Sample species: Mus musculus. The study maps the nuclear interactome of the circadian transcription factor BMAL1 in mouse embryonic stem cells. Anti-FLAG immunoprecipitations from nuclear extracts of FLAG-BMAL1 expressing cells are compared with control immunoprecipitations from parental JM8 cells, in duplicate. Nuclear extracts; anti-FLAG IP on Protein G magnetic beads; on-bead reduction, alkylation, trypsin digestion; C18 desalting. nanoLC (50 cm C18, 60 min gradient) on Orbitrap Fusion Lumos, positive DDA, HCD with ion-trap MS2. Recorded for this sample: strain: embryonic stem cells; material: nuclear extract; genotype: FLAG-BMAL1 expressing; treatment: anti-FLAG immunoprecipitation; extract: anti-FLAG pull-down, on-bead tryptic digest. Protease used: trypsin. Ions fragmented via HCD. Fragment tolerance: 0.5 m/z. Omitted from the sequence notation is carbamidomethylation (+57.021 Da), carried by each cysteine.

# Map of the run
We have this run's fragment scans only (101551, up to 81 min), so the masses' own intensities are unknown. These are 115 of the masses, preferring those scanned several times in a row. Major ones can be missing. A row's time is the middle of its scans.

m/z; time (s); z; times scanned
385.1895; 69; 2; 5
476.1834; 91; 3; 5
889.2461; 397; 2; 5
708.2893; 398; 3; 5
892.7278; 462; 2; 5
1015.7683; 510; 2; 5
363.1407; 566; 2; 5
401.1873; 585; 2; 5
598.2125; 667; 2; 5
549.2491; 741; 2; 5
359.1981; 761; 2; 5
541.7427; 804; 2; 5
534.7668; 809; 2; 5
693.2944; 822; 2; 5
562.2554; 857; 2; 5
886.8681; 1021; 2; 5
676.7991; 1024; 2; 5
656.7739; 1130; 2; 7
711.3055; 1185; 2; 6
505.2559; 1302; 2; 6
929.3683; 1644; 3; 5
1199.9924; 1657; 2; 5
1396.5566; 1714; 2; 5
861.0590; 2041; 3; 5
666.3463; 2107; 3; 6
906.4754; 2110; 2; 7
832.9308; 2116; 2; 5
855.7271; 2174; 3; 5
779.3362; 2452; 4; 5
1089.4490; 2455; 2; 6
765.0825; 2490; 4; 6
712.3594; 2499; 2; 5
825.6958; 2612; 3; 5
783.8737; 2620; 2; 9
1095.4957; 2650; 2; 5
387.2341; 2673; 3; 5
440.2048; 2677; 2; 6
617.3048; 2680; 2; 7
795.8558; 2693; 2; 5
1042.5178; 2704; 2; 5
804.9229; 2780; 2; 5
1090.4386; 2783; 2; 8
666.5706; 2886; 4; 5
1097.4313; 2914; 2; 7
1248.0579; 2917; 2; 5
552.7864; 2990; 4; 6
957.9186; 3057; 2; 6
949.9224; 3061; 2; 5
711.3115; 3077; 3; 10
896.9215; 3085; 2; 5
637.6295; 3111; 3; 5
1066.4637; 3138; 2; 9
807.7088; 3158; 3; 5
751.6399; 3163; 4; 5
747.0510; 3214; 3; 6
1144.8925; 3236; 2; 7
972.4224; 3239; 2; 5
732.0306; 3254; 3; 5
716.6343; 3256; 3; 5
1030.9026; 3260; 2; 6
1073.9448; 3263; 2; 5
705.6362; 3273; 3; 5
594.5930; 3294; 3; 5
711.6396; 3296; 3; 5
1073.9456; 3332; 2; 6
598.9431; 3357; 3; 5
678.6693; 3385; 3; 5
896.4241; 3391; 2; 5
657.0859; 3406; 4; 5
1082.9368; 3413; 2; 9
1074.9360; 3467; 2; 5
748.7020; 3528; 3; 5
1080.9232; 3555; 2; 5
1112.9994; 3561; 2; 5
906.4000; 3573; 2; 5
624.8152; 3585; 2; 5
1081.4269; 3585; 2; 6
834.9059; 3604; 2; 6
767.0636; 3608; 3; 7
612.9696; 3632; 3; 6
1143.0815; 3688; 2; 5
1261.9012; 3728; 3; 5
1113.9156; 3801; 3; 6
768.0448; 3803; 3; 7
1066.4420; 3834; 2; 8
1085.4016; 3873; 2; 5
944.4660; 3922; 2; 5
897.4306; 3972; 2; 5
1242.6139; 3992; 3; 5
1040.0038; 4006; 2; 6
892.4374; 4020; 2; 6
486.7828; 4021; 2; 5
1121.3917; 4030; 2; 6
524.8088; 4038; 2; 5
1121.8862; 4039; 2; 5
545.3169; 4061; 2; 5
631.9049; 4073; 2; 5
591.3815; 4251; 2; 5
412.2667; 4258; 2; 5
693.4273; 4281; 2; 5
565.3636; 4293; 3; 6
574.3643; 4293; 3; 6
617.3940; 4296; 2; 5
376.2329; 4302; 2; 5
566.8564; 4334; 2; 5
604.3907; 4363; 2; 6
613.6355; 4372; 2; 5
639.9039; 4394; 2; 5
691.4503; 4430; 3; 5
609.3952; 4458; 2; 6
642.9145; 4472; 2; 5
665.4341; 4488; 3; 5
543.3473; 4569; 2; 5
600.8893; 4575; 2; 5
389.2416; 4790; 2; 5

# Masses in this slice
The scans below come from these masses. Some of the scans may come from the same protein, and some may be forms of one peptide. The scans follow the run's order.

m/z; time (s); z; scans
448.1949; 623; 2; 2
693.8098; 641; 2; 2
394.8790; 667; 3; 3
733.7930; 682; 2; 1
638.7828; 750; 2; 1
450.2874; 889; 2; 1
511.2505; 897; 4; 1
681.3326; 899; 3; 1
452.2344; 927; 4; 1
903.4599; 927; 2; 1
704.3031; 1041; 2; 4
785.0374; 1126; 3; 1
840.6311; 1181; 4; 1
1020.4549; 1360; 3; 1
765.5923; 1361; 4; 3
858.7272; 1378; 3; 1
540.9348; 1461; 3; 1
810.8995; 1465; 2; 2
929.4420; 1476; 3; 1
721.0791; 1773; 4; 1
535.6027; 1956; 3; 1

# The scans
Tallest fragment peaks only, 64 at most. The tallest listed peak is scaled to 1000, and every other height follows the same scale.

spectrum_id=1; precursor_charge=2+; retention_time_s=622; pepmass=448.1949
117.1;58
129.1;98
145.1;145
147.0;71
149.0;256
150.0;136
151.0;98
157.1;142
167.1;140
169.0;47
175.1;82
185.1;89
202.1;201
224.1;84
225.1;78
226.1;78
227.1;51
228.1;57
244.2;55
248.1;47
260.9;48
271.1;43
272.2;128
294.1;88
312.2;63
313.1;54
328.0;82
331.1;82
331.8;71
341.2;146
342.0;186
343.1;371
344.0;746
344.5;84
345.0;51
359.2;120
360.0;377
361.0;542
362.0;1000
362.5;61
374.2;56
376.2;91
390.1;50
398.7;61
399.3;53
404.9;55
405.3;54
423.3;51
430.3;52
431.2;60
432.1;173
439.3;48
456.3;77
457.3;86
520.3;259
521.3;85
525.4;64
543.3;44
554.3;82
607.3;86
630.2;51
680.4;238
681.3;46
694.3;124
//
Proposed peptide: SNSSPEM[Oxidation]K
Assignment confidence: very likely, 90%
Protein: Serine/arginine repetitive matrix protein 2 (Srrm2, Q8BTI8)
Explained peaks: 129.1 = y1-H2O; 147.0 = y1; 185.1 = b2-NH3; 202.1 = b2; 271.1 = b3-H2O; 294.1 = y2; 359.2 = b4-NH3; 376.2 = b4; 423.3 = y3; 456.3 = b5-NH3; 520.3 = y4; 521.3 = y4+i; 607.3 = y5; 694.3 = y6

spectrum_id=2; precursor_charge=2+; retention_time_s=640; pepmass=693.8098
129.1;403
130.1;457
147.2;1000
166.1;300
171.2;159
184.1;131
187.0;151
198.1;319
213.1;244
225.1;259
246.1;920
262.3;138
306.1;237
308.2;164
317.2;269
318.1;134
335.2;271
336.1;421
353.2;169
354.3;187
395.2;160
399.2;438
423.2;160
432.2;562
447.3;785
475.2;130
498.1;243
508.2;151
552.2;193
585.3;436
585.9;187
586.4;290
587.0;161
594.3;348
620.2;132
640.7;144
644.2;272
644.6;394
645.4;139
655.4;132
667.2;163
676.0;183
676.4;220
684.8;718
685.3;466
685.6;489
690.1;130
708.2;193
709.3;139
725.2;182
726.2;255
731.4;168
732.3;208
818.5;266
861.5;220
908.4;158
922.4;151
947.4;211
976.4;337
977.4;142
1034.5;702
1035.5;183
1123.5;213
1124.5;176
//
Proposed peptide: QSHSESSPDGEVK
Assignment confidence: near certain, 99%
Protein: Serine/arginine repetitive matrix protein 2 (Srrm2, Q8BTI8)
Explained peaks: 129.1 = y1-H2O; 147.2 = y1; 198.1 = b2-H2O; 246.1 = y2; 335.2 = b3-H2O; 336.1 = b3-NH3; 353.2 = b3; 423.2 = b4-NH3; 432.2 = y4; 552.2 = b5-NH3; 644.6 = y6; 645.4 = y6+i; 684.8 = p-H2O^2; 725.2 = b7-H2O; 726.2 = b7-NH3; 731.4 = y7; 818.5 = y8; 947.4 = y9; 1034.5 = y10; 1035.5 = y10+i; 1123.5 = b11-H2O; 1124.5 = b11-H2O+i

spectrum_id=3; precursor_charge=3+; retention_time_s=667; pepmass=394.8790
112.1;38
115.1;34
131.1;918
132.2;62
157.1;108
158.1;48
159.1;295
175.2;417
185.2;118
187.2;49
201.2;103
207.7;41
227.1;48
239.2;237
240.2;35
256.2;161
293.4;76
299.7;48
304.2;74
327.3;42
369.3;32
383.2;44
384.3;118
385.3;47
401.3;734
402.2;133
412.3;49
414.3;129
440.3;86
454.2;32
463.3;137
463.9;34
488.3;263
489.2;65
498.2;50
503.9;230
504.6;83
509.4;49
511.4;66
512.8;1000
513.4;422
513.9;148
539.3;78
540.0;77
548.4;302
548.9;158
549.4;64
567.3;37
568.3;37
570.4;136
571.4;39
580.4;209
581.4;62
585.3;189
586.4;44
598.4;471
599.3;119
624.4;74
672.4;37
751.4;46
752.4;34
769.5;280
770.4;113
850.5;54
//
Proposed peptide: SAVRPSPSPER
Assignment confidence: near certain, 99%
Protein: Serine/arginine repetitive matrix protein 2 (Srrm2, Q8BTI8)
Explained peaks: 131.1 = a2; 157.1 = y1-H2O; 159.1 = b2; 175.2 = y1; 201.2 = y3^2; 207.7 = b4^2; 256.2 = b5^2; 293.4 = y5^2; 299.7 = b6^2; 304.2 = y2; 384.3 = y3-NH3; 401.3 = y3; 402.2 = y3+i; 414.3 = b4; 440.3 = b9^2; 463.3 = y8^2; 488.3 = y4; 489.2 = y4+i; 503.9 = y9-H2O^2; 511.4 = b5; 512.8 = y9^2; 548.4 = y10^2; 567.3 = y5-H2O; 568.3 = y5-NH3; 580.4 = b6-H2O; 585.3 = y5; 586.4 = y5+i; 598.4 = b6; 599.3 = b6+i; 672.4 = y6; 751.4 = y7-H2O; 769.5 = y7; 770.4 = y7+i

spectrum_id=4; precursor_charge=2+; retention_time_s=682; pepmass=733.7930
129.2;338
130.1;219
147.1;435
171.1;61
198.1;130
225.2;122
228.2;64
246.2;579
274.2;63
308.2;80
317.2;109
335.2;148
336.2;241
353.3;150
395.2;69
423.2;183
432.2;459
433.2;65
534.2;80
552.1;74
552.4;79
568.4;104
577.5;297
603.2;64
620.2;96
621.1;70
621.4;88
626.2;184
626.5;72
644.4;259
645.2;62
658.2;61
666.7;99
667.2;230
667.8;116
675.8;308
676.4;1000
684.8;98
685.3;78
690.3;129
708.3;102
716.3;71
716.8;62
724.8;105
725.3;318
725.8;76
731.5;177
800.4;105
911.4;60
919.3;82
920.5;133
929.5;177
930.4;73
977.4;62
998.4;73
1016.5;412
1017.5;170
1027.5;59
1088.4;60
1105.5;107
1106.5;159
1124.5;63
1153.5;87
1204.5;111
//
Compared with scan 2, this peptide measures about 79.97 Da heavier. The peaks in common include scan 2's b3, y1, y2, y4, y6 and y7. Shifted by that mass: scan 2's y9 to 1027.5.
Proposed peptide: QSHSES[Phospho]SPDGEVK
Assignment confidence: likely, 70%
Runners-up: QSHSESS[Phospho]PDGEVK (long shot, 25%)
Protein: Serine/arginine repetitive matrix protein 2 (Srrm2, Q8BTI8)
Explained peaks, taking the likeliest candidate: 129.2 = y1-H2O; 147.1 = y1; 198.1 = b2-H2O; 228.2 = y2-H2O; 246.2 = y2; 335.2 = b3-H2O; 336.2 = b3-NH3; 353.3 = b3; 423.2 = b4-NH3; 432.2 = y4; 433.2 = y4+i; 552.4 = b5-NH3; 577.5 = y11-H3PO4^2; 644.4 = y6; 645.2 = y6+i; 684.8 = p-H3PO4^2; 724.8 = p-H2O^2; 731.5 = y7; 800.4 = y8-H3PO4; 920.5 = b8; 929.5 = y9-H3PO4; 930.4 = y9-H3PO4+i; 1016.5 = y10-H3PO4; 1017.5 = y10-H3PO4+i; 1027.5 = y9; 1153.5 = y11-H3PO4; 1204.5 = b11-NH3

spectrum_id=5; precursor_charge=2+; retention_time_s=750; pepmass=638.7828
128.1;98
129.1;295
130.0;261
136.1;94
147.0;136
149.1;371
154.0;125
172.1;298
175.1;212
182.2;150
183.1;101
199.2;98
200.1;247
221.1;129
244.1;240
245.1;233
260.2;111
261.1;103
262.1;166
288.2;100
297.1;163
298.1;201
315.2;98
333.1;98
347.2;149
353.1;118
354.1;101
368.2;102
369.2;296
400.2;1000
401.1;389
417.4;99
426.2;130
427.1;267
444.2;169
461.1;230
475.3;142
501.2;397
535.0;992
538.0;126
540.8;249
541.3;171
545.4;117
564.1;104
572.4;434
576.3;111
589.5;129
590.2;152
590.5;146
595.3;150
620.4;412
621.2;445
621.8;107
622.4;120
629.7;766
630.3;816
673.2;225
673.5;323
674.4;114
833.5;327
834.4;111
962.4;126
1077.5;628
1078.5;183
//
Proposed peptide: QADECTATPQR
Assignment confidence: near certain, 99%
Protein: Serine/arginine repetitive matrix protein 2 (Srrm2, Q8BTI8)
Explained peaks: 172.1 = a2; 175.1 = y1; 182.2 = b2-H2O; 200.1 = b2; 297.1 = b3-H2O; 298.1 = b3-NH3; 315.2 = b3; 400.2 = y3; 417.4 = y7^2; 426.2 = b4-H2O; 427.1 = b4-NH3; 444.2 = b4; 501.2 = y4; 572.4 = y5; 629.7 = p-H2O^2; 673.5 = y6; 674.4 = y6+i; 833.5 = y7; 834.4 = y7+i; 962.4 = y8; 1077.5 = y9; 1078.5 = y9+i

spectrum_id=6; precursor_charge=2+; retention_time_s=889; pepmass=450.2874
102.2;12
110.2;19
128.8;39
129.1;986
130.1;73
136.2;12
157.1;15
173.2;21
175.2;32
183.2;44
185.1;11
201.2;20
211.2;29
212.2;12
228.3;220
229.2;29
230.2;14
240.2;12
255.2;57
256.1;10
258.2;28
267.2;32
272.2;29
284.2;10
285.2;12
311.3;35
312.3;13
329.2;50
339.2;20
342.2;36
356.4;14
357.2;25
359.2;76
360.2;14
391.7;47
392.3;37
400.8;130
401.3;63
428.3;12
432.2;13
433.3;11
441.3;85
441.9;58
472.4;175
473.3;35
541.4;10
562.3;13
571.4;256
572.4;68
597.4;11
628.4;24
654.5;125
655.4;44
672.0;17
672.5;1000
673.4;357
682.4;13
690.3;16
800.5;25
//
Proposed peptide: VKTVISPR
Assignment confidence: near certain, 99%
Protein: Serine/arginine repetitive matrix protein 2 (Srrm2, Q8BTI8)
Explained peaks: 175.2 = y1; 211.2 = b2-NH3; 228.3 = b2; 255.2 = y2-NH3; 272.2 = y2; 311.3 = b3-H2O; 329.2 = b3; 342.2 = y3-NH3; 359.2 = y3; 360.2 = y3+i; 400.8 = y7^2; 441.3 = p-H2O^2; 472.4 = y4; 473.3 = y4+i; 571.4 = y5; 572.4 = y5+i; 628.4 = b6; 654.5 = y6-H2O; 672.5 = y6; 673.4 = y6+i; 800.5 = y7

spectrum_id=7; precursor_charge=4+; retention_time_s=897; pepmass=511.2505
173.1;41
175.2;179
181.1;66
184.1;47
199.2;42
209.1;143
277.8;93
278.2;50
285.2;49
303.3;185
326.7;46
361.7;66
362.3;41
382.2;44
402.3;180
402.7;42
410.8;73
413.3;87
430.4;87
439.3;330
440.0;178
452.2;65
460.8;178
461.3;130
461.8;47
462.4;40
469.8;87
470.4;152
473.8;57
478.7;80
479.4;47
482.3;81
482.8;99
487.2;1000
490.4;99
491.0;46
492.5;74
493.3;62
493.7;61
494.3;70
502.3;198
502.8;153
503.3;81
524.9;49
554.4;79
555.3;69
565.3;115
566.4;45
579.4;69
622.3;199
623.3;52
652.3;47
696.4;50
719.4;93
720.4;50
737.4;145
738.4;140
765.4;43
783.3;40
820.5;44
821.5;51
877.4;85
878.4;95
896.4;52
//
Proposed peptide: HASSSPESLKPTPAPGS[Phospho]RR
Assignment confidence: very likely, 90%
Protein: Serine/arginine repetitive matrix protein 2 (Srrm2, Q8BTI8)
Explained peaks: 175.2 = y1; 181.1 = a2; 209.1 = b2; 361.7 = y7-H3PO4^2; 440.0 = b9-H2O^2; 460.8 = y9-H3PO4^2; 470.4 = b5; 487.2 = p-H3PO4^4; 554.4 = y5-H3PO4; 652.3 = y5; 696.4 = b7; 765.4 = b8-H2O; 783.3 = b8; 820.5 = y7; 878.4 = b9-H2O; 896.4 = b9

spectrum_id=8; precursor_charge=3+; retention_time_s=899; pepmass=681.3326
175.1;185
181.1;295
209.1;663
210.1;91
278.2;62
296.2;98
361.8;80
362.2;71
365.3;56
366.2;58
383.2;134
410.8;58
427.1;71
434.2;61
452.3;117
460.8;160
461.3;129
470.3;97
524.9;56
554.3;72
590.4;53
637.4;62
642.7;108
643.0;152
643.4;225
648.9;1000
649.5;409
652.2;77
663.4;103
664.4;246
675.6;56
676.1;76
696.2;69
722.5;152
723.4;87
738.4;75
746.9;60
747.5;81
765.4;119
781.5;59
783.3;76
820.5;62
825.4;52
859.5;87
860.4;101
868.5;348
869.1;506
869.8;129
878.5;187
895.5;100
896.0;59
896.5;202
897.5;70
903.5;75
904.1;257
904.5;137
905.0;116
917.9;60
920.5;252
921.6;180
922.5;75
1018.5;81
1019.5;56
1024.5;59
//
Same neutral mass as scan 7, at another charge and at about the same time. Shared peaks include scan 7's b2, b5, b7, b8, b9, y1 and y7.
Proposed peptide: HASSSPESLKPTPAPGS[Phospho]RR
Assignment confidence: likely, 75%
Runners-up: HASSSPESLKPT[Phospho]PAPGSRR (long shot, 5%)
Protein: Serine/arginine repetitive matrix protein 2 (Srrm2, Q8BTI8), if the peptide is right
Explained peaks, taking the likeliest candidate: 175.1 = y1; 181.1 = a2; 209.1 = b2; 296.2 = b3; 361.8 = y7-H3PO4^2; 365.3 = b4-H2O; 383.2 = b4; 410.8 = y7^2; 460.8 = y9-H3PO4^2; 470.3 = b5; 524.9 = y10-H3PO4^2; 554.3 = y5-H3PO4; 648.9 = p-H3PO4^3; 696.2 = b7; 722.5 = y7-H3PO4; 765.4 = b8-H2O; 781.5 = y15-H3PO4^2; 783.3 = b8; 820.5 = y7; 868.5 = y17-H3PO4^2; 896.5 = b9; 897.5 = b9+i; 903.5 = y8-H2O; 904.1 = y18-H3PO4^2; 920.5 = y9-H3PO4; 1018.5 = y9; 1019.5 = y9+i; 1024.5 = b10

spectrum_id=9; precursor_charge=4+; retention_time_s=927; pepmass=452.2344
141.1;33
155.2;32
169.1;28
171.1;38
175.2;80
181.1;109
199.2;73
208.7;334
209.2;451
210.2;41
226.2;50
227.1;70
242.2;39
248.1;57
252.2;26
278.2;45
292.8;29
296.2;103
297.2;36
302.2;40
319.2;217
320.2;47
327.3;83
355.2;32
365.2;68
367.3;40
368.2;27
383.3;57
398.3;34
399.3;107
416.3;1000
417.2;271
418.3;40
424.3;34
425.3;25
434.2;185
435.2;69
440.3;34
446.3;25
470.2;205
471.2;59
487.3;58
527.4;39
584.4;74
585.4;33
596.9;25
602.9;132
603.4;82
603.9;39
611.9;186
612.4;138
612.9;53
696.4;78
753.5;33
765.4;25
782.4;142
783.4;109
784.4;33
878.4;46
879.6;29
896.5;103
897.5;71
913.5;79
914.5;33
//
Compared with scan 7, the neutral mass is about 236.06 Da lighter. Shared peaks include that scan's b2, b5, b7, b9 and y1. Moved by the same mass: scan 7's y5 to 416.3 (y4 here), y7 to 584.4 (y6 here).
Proposed peptide: HASSSPESLKPTPAPGSR
Assignment confidence: near certain, 99%
Protein: Serine/arginine repetitive matrix protein 2 (Srrm2, Q8BTI8)
Explained peaks: 175.2 = y1; 181.1 = a2; 208.7 = y4^2; 209.2 = b2; 296.2 = b3; 302.2 = y3-NH3; 319.2 = y3; 383.3 = b4; 398.3 = y4-H2O; 399.3 = y4-NH3; 416.3 = y4; 417.2 = y4+i; 470.2 = b5; 471.2 = b5+i; 487.3 = y5; 584.4 = y6; 585.4 = y6+i; 602.9 = b12-H2O^2; 696.4 = b7; 782.4 = y8; 878.4 = b9-H2O; 879.6 = b9-H2O+i; 896.5 = b9; 897.5 = b9+i

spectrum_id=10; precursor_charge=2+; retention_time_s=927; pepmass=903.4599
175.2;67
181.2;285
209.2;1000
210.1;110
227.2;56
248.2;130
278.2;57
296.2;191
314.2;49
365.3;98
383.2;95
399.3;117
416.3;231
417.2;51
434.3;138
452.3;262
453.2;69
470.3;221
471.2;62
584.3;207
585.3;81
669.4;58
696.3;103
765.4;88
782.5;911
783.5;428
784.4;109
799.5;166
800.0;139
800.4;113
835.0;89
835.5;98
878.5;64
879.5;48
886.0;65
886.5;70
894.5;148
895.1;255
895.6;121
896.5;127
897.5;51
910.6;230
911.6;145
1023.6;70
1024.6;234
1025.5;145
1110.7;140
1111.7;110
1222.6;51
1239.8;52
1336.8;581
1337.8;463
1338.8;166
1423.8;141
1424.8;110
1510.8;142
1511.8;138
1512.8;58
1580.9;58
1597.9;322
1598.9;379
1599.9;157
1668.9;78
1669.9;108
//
The same neutral mass as scan 9, in a different charge state and at about the same time. Shared peaks include scan 9's b4, b5, b7, b9, y1, y4, y6 and y8.
Proposed peptide: HASSSPESLKPTPAPGSR
Assignment confidence: near certain, 99%
Protein: Serine/arginine repetitive matrix protein 2 (Srrm2, Q8BTI8)
Explained peaks: 175.2 = y1; 181.2 = a2; 209.2 = b2; 278.2 = b3-H2O; 296.2 = b3; 365.3 = b4-H2O; 383.2 = b4; 399.3 = y4-NH3; 416.3 = y4; 417.2 = y4+i; 452.3 = b5-H2O; 470.3 = b5; 471.2 = b5+i; 584.3 = y6; 585.3 = y6+i; 696.3 = b7; 765.4 = b8-H2O; 782.5 = y8; 783.5 = y8+i; 799.5 = y16^2; 835.0 = y17^2; 878.5 = b9-H2O; 894.5 = p-H2O^2; 896.5 = b9; 897.5 = b9+i; 910.6 = y9; 911.6 = y9+i; 1023.6 = y10; 1024.6 = b10; 1025.5 = b10+i; 1110.7 = y11; 1111.7 = y11+i; 1222.6 = b12; 1239.8 = y12; 1336.8 = y13; 1337.8 = y13+i; 1423.8 = y14; 1424.8 = y14+i; 1510.8 = y15; 1511.8 = y15+i; 1580.9 = y16-NH3; 1597.9 = y16; 1598.9 = y16+i; 1668.9 = y17

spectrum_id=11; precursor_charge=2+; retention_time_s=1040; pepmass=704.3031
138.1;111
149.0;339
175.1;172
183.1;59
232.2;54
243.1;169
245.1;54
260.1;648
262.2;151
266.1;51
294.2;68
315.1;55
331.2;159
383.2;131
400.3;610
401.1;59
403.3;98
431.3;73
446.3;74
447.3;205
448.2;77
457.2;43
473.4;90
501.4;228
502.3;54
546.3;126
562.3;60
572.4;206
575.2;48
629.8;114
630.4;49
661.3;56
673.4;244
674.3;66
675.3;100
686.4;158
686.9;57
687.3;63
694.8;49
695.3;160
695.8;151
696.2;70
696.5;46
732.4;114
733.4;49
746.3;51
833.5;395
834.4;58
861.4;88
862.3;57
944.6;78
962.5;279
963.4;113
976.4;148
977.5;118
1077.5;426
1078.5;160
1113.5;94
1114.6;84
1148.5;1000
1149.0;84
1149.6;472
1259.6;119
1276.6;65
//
Relative to scan 5, the neutral mass is about 131.04 Da heavier. Recurring here: scan 5's y1, y3, y4, y5, y6, y7, y8 and y9. Shifted by that mass: scan 5's b2 to 331.2 (b3 here), b3 to 446.3 (b4 here), b4 to 575.2 (b5 here).
Proposed peptide: MQADECTATPQR
Assignment confidence: near certain, 99%
Protein: Serine/arginine repetitive matrix protein 2 (Srrm2, Q8BTI8)
Explained peaks: 175.1 = y1; 232.2 = a2; 243.1 = b2-NH3; 260.1 = b2; 331.2 = b3; 383.2 = y3-NH3; 400.3 = y3; 401.1 = y3+i; 446.3 = b4; 501.4 = y4; 502.3 = y4+i; 572.4 = y5; 575.2 = b5; 629.8 = y11-H2O^2; 673.4 = y6; 674.3 = y6+i; 695.3 = p-H2O^2; 833.5 = y7; 834.4 = y7+i; 944.6 = y8-H2O; 962.5 = y8; 963.4 = y8+i; 1077.5 = y9; 1078.5 = y9+i; 1148.5 = y10; 1259.6 = y11-NH3; 1276.6 = y11

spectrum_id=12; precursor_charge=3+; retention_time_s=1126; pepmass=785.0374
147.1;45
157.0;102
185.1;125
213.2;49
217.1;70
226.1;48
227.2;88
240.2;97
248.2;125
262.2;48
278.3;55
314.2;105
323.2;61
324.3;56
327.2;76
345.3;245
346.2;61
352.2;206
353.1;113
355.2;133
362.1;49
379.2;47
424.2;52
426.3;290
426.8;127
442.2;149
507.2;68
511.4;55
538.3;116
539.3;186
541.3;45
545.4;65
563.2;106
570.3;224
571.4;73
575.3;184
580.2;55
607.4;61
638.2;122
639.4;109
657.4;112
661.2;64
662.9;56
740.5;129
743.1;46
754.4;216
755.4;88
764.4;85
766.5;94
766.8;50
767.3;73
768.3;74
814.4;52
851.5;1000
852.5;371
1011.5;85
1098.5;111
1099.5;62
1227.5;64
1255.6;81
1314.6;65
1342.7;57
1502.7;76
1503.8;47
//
Proposed peptide: SPEKPPQSTSSESCPPSPQPTK
Assignment confidence: near certain, 99%
Protein: Serine/arginine repetitive matrix protein 2 (Srrm2, Q8BTI8)
Explained peaks: 147.1 = y1; 185.1 = b2; 248.2 = y2; 314.2 = b3; 327.2 = y3-H2O; 345.3 = y3; 424.2 = b4-H2O; 426.3 = b8^2 or y8^2; 442.2 = b4; 539.3 = b5; 570.3 = y5; 571.4 = y5+i; 657.4 = y6; 662.9 = b13-H2O^2; 754.4 = y7; 755.4 = y7+i; 764.4 = b7; 851.5 = y8; 852.5 = y8+i; 1011.5 = y9; 1098.5 = y10; 1099.5 = y10+i; 1227.5 = y11; 1255.6 = b12; 1314.6 = y12; 1342.7 = b13

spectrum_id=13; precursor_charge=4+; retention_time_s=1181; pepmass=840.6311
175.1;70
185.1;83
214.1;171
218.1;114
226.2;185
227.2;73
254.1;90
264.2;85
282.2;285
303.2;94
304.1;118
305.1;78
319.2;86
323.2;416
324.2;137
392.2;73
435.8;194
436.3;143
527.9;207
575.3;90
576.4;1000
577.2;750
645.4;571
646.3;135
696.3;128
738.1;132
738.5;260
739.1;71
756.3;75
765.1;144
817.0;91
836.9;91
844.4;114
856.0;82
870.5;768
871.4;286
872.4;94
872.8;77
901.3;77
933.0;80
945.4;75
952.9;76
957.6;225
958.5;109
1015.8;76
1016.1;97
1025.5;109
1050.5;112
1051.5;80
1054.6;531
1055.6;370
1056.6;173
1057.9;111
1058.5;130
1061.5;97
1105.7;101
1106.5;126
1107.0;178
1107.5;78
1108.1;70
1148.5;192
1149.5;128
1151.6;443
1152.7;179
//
Proposed peptide: GCSPPKS[Phospho]PEKPPQSTSSESCPPSPQPTKGSR
Assignment confidence: likely, 70%
Runners-up: GCS[Phospho]PPKSPEKPPQSTSSESCPPSPQPTKGSR (long shot, 10%)
Protein: Serine/arginine repetitive matrix protein 2 (Srrm2, Q8BTI8), if the peptide is right
Explained peaks, taking the likeliest candidate: 175.1 = y1; 218.1 = b2; 319.2 = y3; 323.2 = y6^2; 435.8 = y8^2; 527.9 = y10^2; 576.4 = y11^2; 645.4 = y6; 646.3 = y6+i; 696.3 = b7-H3PO4; 738.1 = y21^3; 870.5 = y8; 871.4 = y8+i; 945.4 = y18^2; 957.6 = y9; 958.5 = y9+i; 1016.1 = b19-H2O^2; 1050.5 = b10-H3PO4; 1051.5 = b10-H3PO4+i; 1054.6 = y10; 1055.6 = y10+i; 1057.9 = y20^2; 1107.0 = y21^2; 1148.5 = b10; 1149.5 = b10+i; 1151.6 = y11; 1152.7 = y11+i

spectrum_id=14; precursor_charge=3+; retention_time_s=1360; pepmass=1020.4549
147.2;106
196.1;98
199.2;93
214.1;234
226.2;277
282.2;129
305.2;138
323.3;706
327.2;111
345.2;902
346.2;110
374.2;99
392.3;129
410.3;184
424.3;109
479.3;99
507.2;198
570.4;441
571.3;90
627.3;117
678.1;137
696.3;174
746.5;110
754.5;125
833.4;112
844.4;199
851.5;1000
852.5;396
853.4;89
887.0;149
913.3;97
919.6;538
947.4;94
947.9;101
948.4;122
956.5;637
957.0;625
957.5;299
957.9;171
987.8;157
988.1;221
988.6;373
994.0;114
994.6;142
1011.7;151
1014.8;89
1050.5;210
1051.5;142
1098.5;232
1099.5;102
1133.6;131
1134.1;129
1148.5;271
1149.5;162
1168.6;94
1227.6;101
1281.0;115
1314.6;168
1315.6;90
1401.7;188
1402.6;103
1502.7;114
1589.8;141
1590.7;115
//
Compared with scan 12, the neutral mass is about 706.25 Da heavier. Shared peaks include scan 12's y1, y3, y5, y7, y8, y10 and y11. Shifted by that mass: scan 12's b4 to 1148.5 (b10 here).
Proposed peptide: GCSPPKS[Phospho]PEKPPQSTSSESCPPSPQPTK
Assignment confidence: very likely, 90%
Protein: Serine/arginine repetitive matrix protein 2 (Srrm2, Q8BTI8)
Explained peaks: 147.2 = y1; 305.2 = b3; 327.2 = y3-H2O; 345.2 = y3; 570.4 = y5; 571.3 = y5+i; 627.3 = b6; 696.3 = b7-H3PO4; 754.5 = y7; 833.4 = y8-H2O; 851.5 = y8; 852.5 = y8+i; 887.0 = y24^3; 919.6 = y25^3; 956.5 = y18^2; 988.1 = p-H3PO4^3; 994.6 = y9-NH3; 1011.7 = y9 or y19-H2O^2; 1014.8 = p-H2O^3; 1050.5 = b10-H3PO4; 1051.5 = b10-H3PO4+i; 1098.5 = y10; 1099.5 = y10+i; 1133.6 = y21^2; 1148.5 = b10; 1149.5 = b10+i; 1227.6 = y11; 1281.0 = y23^2 or y24-H3PO4^2; 1314.6 = y12 or a12; 1401.7 = y13; 1402.6 = y13+i; 1502.7 = y14; 1589.8 = y15; 1590.7 = y15+i

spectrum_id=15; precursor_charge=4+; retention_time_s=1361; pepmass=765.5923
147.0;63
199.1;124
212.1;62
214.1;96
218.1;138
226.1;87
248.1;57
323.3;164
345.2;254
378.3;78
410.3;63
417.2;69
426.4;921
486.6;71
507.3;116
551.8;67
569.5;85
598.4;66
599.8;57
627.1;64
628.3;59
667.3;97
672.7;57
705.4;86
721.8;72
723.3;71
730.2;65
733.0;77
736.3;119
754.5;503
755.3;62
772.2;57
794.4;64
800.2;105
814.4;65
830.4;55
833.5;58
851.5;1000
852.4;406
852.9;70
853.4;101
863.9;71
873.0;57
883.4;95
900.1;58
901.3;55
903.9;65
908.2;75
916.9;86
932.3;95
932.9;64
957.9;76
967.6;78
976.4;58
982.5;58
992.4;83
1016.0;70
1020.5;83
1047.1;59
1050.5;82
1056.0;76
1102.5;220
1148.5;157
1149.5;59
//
The same neutral mass as scan 14, at another charge and at about the same time. Recurring here: that scan's b10, y3, y7 and y8.
Proposed peptide: GCSPPKS[Phospho]PEKPPQSTSSESCPPSPQPTK
Assignment confidence: toss-up, 60%
Runners-up: GCS[Phospho]PPKSPEKPPQSTSSESCPPSPQPTK (long shot, 30%)
Protein: Serine/arginine repetitive matrix protein 2 (Srrm2, Q8BTI8)
Explained peaks, taking the likeliest candidate: 218.1 = b2; 248.1 = y2; 345.2 = y3; 426.4 = y8^2; 754.5 = y7; 755.3 = y7+i; 794.4 = b7; 833.5 = y8-H2O; 851.5 = y8; 852.4 = y8+i; 916.9 = b17^2; 932.3 = b18-H3PO4^2 or b26-H2O^3; 992.4 = a9; 1016.0 = b19-H2O^2; 1020.5 = b9; 1050.5 = b10-H3PO4; 1056.0 = b20-H3PO4^2; 1148.5 = b10; 1149.5 = b10+i

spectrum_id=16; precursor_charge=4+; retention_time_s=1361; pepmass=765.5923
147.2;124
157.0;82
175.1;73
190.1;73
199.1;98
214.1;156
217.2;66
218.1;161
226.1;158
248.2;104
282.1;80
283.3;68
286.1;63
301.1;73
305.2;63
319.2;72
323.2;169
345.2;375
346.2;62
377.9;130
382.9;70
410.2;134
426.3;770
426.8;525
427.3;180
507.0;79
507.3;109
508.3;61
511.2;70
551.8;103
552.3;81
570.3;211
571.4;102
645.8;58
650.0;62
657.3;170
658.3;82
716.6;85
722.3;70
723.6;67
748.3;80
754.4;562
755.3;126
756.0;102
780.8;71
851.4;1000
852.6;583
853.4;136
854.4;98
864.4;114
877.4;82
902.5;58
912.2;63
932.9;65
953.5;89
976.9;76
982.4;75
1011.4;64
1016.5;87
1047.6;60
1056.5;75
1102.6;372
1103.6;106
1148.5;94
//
Same neutral mass as scan 14, in a different charge state and at about the same time. Shared peaks include scan 14's b3, b10, y1, y3, y5, y7 and y8.
Proposed peptide: GCSPPKS[Phospho]PEKPPQSTSSESCPPSPQPTK
Assignment confidence: toss-up, 60%
Runners-up: GCS[Phospho]PPKSPEKPPQSTSSESCPPSPQPTK (long shot, 5%); GCSPPKSPEKPPQS[Phospho]TSSESCPPSPQPTK (long shot, 5%)
Protein: Serine/arginine repetitive matrix protein 2 (Srrm2, Q8BTI8), if the peptide is right
Explained peaks, taking the likeliest candidate: 147.2 = y1; 190.1 = a2; 218.1 = b2; 248.2 = y2; 305.2 = b3; 345.2 = y3; 377.9 = y7^2; 426.3 = y8^2; 552.3 = y5-H2O; 570.3 = y5; 571.4 = y5+i; 657.3 = y6; 658.3 = y6+i; 754.4 = y7; 755.3 = y7+i; 756.0 = y21^3; 780.8 = b15-H3PO4^2; 851.4 = y8; 852.6 = y8+i; 864.4 = b16-H2O^2; 932.9 = b18-H3PO4^2; 1148.5 = b10

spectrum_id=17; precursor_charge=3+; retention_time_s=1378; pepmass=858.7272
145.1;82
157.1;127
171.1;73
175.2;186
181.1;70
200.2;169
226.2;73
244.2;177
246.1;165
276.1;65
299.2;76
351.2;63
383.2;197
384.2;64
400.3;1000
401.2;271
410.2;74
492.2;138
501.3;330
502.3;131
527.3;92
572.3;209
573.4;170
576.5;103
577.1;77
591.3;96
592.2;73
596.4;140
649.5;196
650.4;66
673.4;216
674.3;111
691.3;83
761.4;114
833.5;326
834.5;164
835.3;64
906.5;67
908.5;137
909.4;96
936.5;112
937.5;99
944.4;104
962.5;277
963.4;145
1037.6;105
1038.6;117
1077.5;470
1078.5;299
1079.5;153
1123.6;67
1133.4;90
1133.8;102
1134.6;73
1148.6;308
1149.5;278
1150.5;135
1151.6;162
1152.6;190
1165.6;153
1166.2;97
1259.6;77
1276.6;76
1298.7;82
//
Compared with scan 11, this peptide measures about 1166.57 Da heavier. Shared peaks include that scan's y4, y5, y6, y7, y8, y9, y10 and y11.
Proposed peptide: SGTPPRPGSVTNM[Oxidation]QADECTATPQR
Assignment confidence: near certain, 99%
Protein: Serine/arginine repetitive matrix protein 2 (Srrm2, Q8BTI8)
Explained peaks: 145.1 = b2; 157.1 = y1-H2O; 175.2 = y1; 246.1 = b3; 383.2 = y3-NH3; 384.2 = y3-NH3+i; 400.3 = y3; 401.2 = y3+i; 501.3 = y4; 502.3 = y4+i; 572.3 = y5; 576.5 = b12^2; 596.4 = b6; 673.4 = y6; 674.3 = y6+i; 833.5 = y7; 834.5 = y7+i; 908.5 = a10; 936.5 = b10; 944.4 = y8-H2O; 962.5 = y8; 963.4 = y8+i; 1037.6 = b11; 1077.5 = y9; 1078.5 = y9+i; 1123.6 = a12; 1148.6 = y10; 1149.5 = y10+i; 1151.6 = b12; 1259.6 = y11-NH3; 1276.6 = y11; 1298.7 = b13

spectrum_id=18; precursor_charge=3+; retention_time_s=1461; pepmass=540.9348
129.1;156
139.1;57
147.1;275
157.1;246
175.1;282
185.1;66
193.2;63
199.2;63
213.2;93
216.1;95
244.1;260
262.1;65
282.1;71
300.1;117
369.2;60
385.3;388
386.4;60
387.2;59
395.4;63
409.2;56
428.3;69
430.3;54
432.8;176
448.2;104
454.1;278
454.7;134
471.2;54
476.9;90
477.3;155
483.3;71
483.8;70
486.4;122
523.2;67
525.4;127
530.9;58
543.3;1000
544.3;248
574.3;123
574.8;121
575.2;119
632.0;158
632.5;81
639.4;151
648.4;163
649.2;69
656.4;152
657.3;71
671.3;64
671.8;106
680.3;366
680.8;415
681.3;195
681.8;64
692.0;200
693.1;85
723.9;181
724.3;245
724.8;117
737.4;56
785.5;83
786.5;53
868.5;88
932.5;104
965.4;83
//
Proposed peptide: SSSPDSKM[Oxidation]ELGTPLR
Assignment confidence: near certain, 99%
Protein: Serine/arginine repetitive matrix protein 2 (Srrm2, Q8BTI8)
Explained peaks: 147.1 = a2; 157.1 = b2-H2O or y1-H2O; 175.1 = y1 or b2; 193.2 = y3^2; 244.1 = b3-H2O; 262.1 = b3; 385.3 = y3; 386.4 = y3+i; 454.1 = y12^3; 486.4 = y4; 525.4 = y5-H2O; 543.3 = y5; 544.3 = y5+i; 574.3 = y10^2; 632.0 = y11^2; 639.4 = y6-NH3; 656.4 = y6; 657.3 = y6+i; 680.8 = y12^2; 723.9 = y13^2 or b14^2; 785.5 = y7; 786.5 = y7+i; 932.5 = y8; 965.4 = b9

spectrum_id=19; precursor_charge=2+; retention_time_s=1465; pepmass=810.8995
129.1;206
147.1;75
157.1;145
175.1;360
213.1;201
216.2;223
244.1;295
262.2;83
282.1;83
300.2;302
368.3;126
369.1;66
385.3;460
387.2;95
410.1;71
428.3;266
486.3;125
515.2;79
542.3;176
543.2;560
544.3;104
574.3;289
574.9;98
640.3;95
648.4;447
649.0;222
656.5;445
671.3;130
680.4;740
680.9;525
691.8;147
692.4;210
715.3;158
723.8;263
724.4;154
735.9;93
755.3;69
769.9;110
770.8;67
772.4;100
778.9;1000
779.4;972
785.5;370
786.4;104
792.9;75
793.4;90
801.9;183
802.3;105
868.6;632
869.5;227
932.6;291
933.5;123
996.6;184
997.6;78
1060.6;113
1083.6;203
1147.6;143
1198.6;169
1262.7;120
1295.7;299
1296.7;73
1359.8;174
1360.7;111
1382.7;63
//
Same neutral mass as scan 18, at another charge and at about the same time. Shared peaks include scan 18's b3, y3, y4, y6, y7, y8, y10^2 and y12^2.
Proposed peptide: SSSPDSKM[Oxidation]ELGTPLR
Assignment confidence: near certain, 99%
Protein: Serine/arginine repetitive matrix protein 2 (Srrm2, Q8BTI8)
Explained peaks: 147.1 = a2; 157.1 = b2-H2O; 175.1 = y1 or b2; 244.1 = b3-H2O; 262.2 = b3; 368.3 = y3-NH3; 385.3 = y3; 486.3 = y4; 543.2 = b6-H2O or y5; 574.3 = y10^2; 656.5 = y6; 671.3 = b7-H2O; 680.4 = y12^2; 723.8 = y13^2 or b14^2; 785.5 = y7; 786.4 = y7+i; 801.9 = p-H2O^2; 932.6 = y8; 933.5 = y8+i; 1060.6 = y9; 1147.6 = y10; 1262.7 = y11; 1359.8 = y12; 1360.7 = y12+i

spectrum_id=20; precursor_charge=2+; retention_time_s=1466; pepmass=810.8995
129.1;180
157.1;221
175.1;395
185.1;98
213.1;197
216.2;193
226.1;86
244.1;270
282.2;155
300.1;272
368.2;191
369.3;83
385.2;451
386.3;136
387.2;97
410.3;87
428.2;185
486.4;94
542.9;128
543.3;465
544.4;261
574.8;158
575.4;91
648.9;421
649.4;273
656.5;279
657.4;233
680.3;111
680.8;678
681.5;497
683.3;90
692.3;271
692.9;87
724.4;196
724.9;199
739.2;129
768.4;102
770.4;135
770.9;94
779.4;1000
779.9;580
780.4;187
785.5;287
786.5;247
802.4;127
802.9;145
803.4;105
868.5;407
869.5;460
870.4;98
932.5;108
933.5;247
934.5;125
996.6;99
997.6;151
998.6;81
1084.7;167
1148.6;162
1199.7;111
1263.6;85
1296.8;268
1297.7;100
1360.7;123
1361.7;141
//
The same precursor as scan 19 and at about the same time. Shared peaks include that scan's y3, y4, y6, y7, y8 and y12^2.
Proposed peptide: SSSPDSKM[Oxidation]ELGTPLR
Assignment confidence: near certain, 99%
Protein: Serine/arginine repetitive matrix protein 2 (Srrm2, Q8BTI8)
Explained peaks: 157.1 = b2-H2O or y1-H2O; 175.1 = y1 or b2; 244.1 = b3-H2O; 368.2 = y3-NH3; 385.2 = y3; 386.3 = y3+i; 486.4 = y4; 543.3 = y5; 656.5 = y6; 680.8 = y12^2; 785.5 = y7; 932.5 = y8

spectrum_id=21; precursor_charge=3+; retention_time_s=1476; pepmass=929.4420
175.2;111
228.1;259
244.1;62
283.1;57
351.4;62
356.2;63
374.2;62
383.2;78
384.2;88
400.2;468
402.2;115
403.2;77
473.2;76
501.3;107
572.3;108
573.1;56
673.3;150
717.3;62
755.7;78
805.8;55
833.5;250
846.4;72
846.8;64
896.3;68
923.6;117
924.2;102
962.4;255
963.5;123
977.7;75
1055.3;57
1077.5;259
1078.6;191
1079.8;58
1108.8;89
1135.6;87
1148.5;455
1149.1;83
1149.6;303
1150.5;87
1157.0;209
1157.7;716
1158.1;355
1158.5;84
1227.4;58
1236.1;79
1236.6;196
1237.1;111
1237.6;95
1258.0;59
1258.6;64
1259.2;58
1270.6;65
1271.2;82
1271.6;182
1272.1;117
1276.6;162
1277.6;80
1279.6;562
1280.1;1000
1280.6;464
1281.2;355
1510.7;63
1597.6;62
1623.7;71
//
Relative to scan 11, the neutral mass is about 1378.71 Da heavier. Shared peaks include scan 11's y4, y5, y6, y7, y8, y9, y10 and y11.
Proposed peptide: VKSGTPPRPGSVTN[Deamidated]MQADECTATPQR
Assignment confidence: likely, 80%
Protein: Serine/arginine repetitive matrix protein 2 (Srrm2, Q8BTI8), if the peptide is right
Explained peaks: 175.2 = y1; 228.1 = b2; 383.2 = y3-NH3; 400.2 = y3; 473.2 = b5; 501.3 = y4; 572.3 = y5; 673.3 = y6; 805.8 = y22^3; 833.5 = y7; 846.4 = b17-H2O^2; 923.6 = p-H2O^3; 962.4 = y8; 963.5 = y8+i; 1077.5 = y9; 1078.6 = y9+i; 1148.5 = y10; 1157.7 = y21^2; 1236.6 = y23^2; 1258.6 = y11-H2O; 1271.2 = y24-H2O^2; 1276.6 = y11; 1277.6 = y11+i; 1280.1 = y24^2; 1510.7 = b15; 1623.7 = y14

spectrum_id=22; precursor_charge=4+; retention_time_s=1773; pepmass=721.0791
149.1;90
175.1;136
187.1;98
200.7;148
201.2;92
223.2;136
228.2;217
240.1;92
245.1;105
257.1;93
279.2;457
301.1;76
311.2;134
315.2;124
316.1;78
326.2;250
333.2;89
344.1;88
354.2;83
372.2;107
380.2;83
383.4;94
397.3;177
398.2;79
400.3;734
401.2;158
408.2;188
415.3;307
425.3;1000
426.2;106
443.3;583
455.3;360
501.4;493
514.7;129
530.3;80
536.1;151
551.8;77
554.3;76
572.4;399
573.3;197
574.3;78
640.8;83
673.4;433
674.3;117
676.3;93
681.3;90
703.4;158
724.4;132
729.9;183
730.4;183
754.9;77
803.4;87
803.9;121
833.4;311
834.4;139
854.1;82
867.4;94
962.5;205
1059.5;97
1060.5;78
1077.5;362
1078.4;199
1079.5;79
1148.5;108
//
Proposed peptide: no reliable match

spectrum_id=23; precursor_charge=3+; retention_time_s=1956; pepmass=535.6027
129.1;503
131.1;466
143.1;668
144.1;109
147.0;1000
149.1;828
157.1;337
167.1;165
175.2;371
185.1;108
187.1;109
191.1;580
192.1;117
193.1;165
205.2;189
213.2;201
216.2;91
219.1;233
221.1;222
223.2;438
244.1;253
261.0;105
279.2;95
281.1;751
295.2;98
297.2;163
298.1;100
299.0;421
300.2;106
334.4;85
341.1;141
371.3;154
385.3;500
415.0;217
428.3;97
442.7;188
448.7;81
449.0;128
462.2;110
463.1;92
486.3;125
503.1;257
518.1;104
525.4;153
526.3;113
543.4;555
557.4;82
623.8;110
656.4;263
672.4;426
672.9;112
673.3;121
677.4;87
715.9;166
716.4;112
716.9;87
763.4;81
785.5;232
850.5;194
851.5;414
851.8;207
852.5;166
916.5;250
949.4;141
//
Compared with scan 18, the neutral mass is about 16.00 Da lighter. Recurring here: scan 18's y3, y4, y5, y6 and y7. Shifted by that mass, divided by the ion's charge: scan 18's b9 to 949.4, y8 to 916.5, y11^2 to 623.8, y12^2 to 672.4.
Proposed peptide: SSSPDSKMELGTPLR
Assignment confidence: near certain, 99%
Protein: Serine/arginine repetitive matrix protein 2 (Srrm2, Q8BTI8)
Explained peaks: 147.0 = a2; 157.1 = b2-H2O or y1-H2O; 175.2 = y1; 244.1 = b3-H2O; 341.1 = b4-H2O; 385.3 = y3; 486.3 = y4; 525.4 = y5-H2O; 543.4 = y5; 623.8 = y11^2; 656.4 = y6; 672.4 = y12^2; 715.9 = b14^2 or y13^2; 785.5 = y7; 916.5 = y8; 949.4 = b9

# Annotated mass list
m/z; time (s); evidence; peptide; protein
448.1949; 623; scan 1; SNSSPEM[Oxidation]K; Srrm2
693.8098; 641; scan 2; QSHSESSPDGEVK; Srrm2
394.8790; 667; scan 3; SAVRPSPSPER; Srrm2
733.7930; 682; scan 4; QSHSES[Phospho]SPDGEVK (site uncertain); Srrm2
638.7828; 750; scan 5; QADECTATPQR; Srrm2
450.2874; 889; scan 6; VKTVISPR; Srrm2
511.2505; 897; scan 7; HASSSPESLKPTPAPGS[Phospho]RR; Srrm2
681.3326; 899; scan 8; HASSSPESLKPTPAPGS[Phospho]RR (uncertain); Srrm2, if the peptide is right
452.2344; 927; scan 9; HASSSPESLKPTPAPGSR; Srrm2
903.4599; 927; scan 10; HASSSPESLKPTPAPGSR; Srrm2
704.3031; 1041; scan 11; MQADECTATPQR; Srrm2
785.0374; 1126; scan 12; SPEKPPQSTSSESCPPSPQPTK; Srrm2
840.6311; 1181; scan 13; GCSPPKS[Phospho]PEKPPQSTSSESCPPSPQPTKGSR (uncertain); Srrm2, if the peptide is right
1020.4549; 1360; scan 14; GCSPPKS[Phospho]PEKPPQSTSSESCPPSPQPTK; Srrm2
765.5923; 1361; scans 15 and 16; GCSPPKS[Phospho]PEKPPQSTSSESCPPSPQPTK (uncertain); Srrm2, if the peptide is right
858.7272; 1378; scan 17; SGTPPRPGSVTNM[Oxidation]QADECTATPQR; Srrm2
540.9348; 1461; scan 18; SSSPDSKM[Oxidation]ELGTPLR; Srrm2
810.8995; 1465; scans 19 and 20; SSSPDSKM[Oxidation]ELGTPLR; Srrm2
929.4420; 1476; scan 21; VKSGTPPRPGSVTN[Deamidated]MQADECTATPQR (uncertain); Srrm2, if the peptide is right
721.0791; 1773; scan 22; unknown; -
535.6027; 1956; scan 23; SSSPDSKMELGTPLR; Srrm2

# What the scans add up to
- Scans 1, 2, 3, 4, 5, 6, 7, 9, 10, 11, 12, 14, 15, 17, 18, 19, 20 and 23: 12 peptides of Serine/arginine repetitive matrix protein 2 (Srrm2, Q8BTI8). These scans cover residues 344-354, 400-427, 431-449, 741-748, 821-857, 893-900 and 944-958 of its 2703 residues. Scans 8, 13, 16 and 21 may belong here too.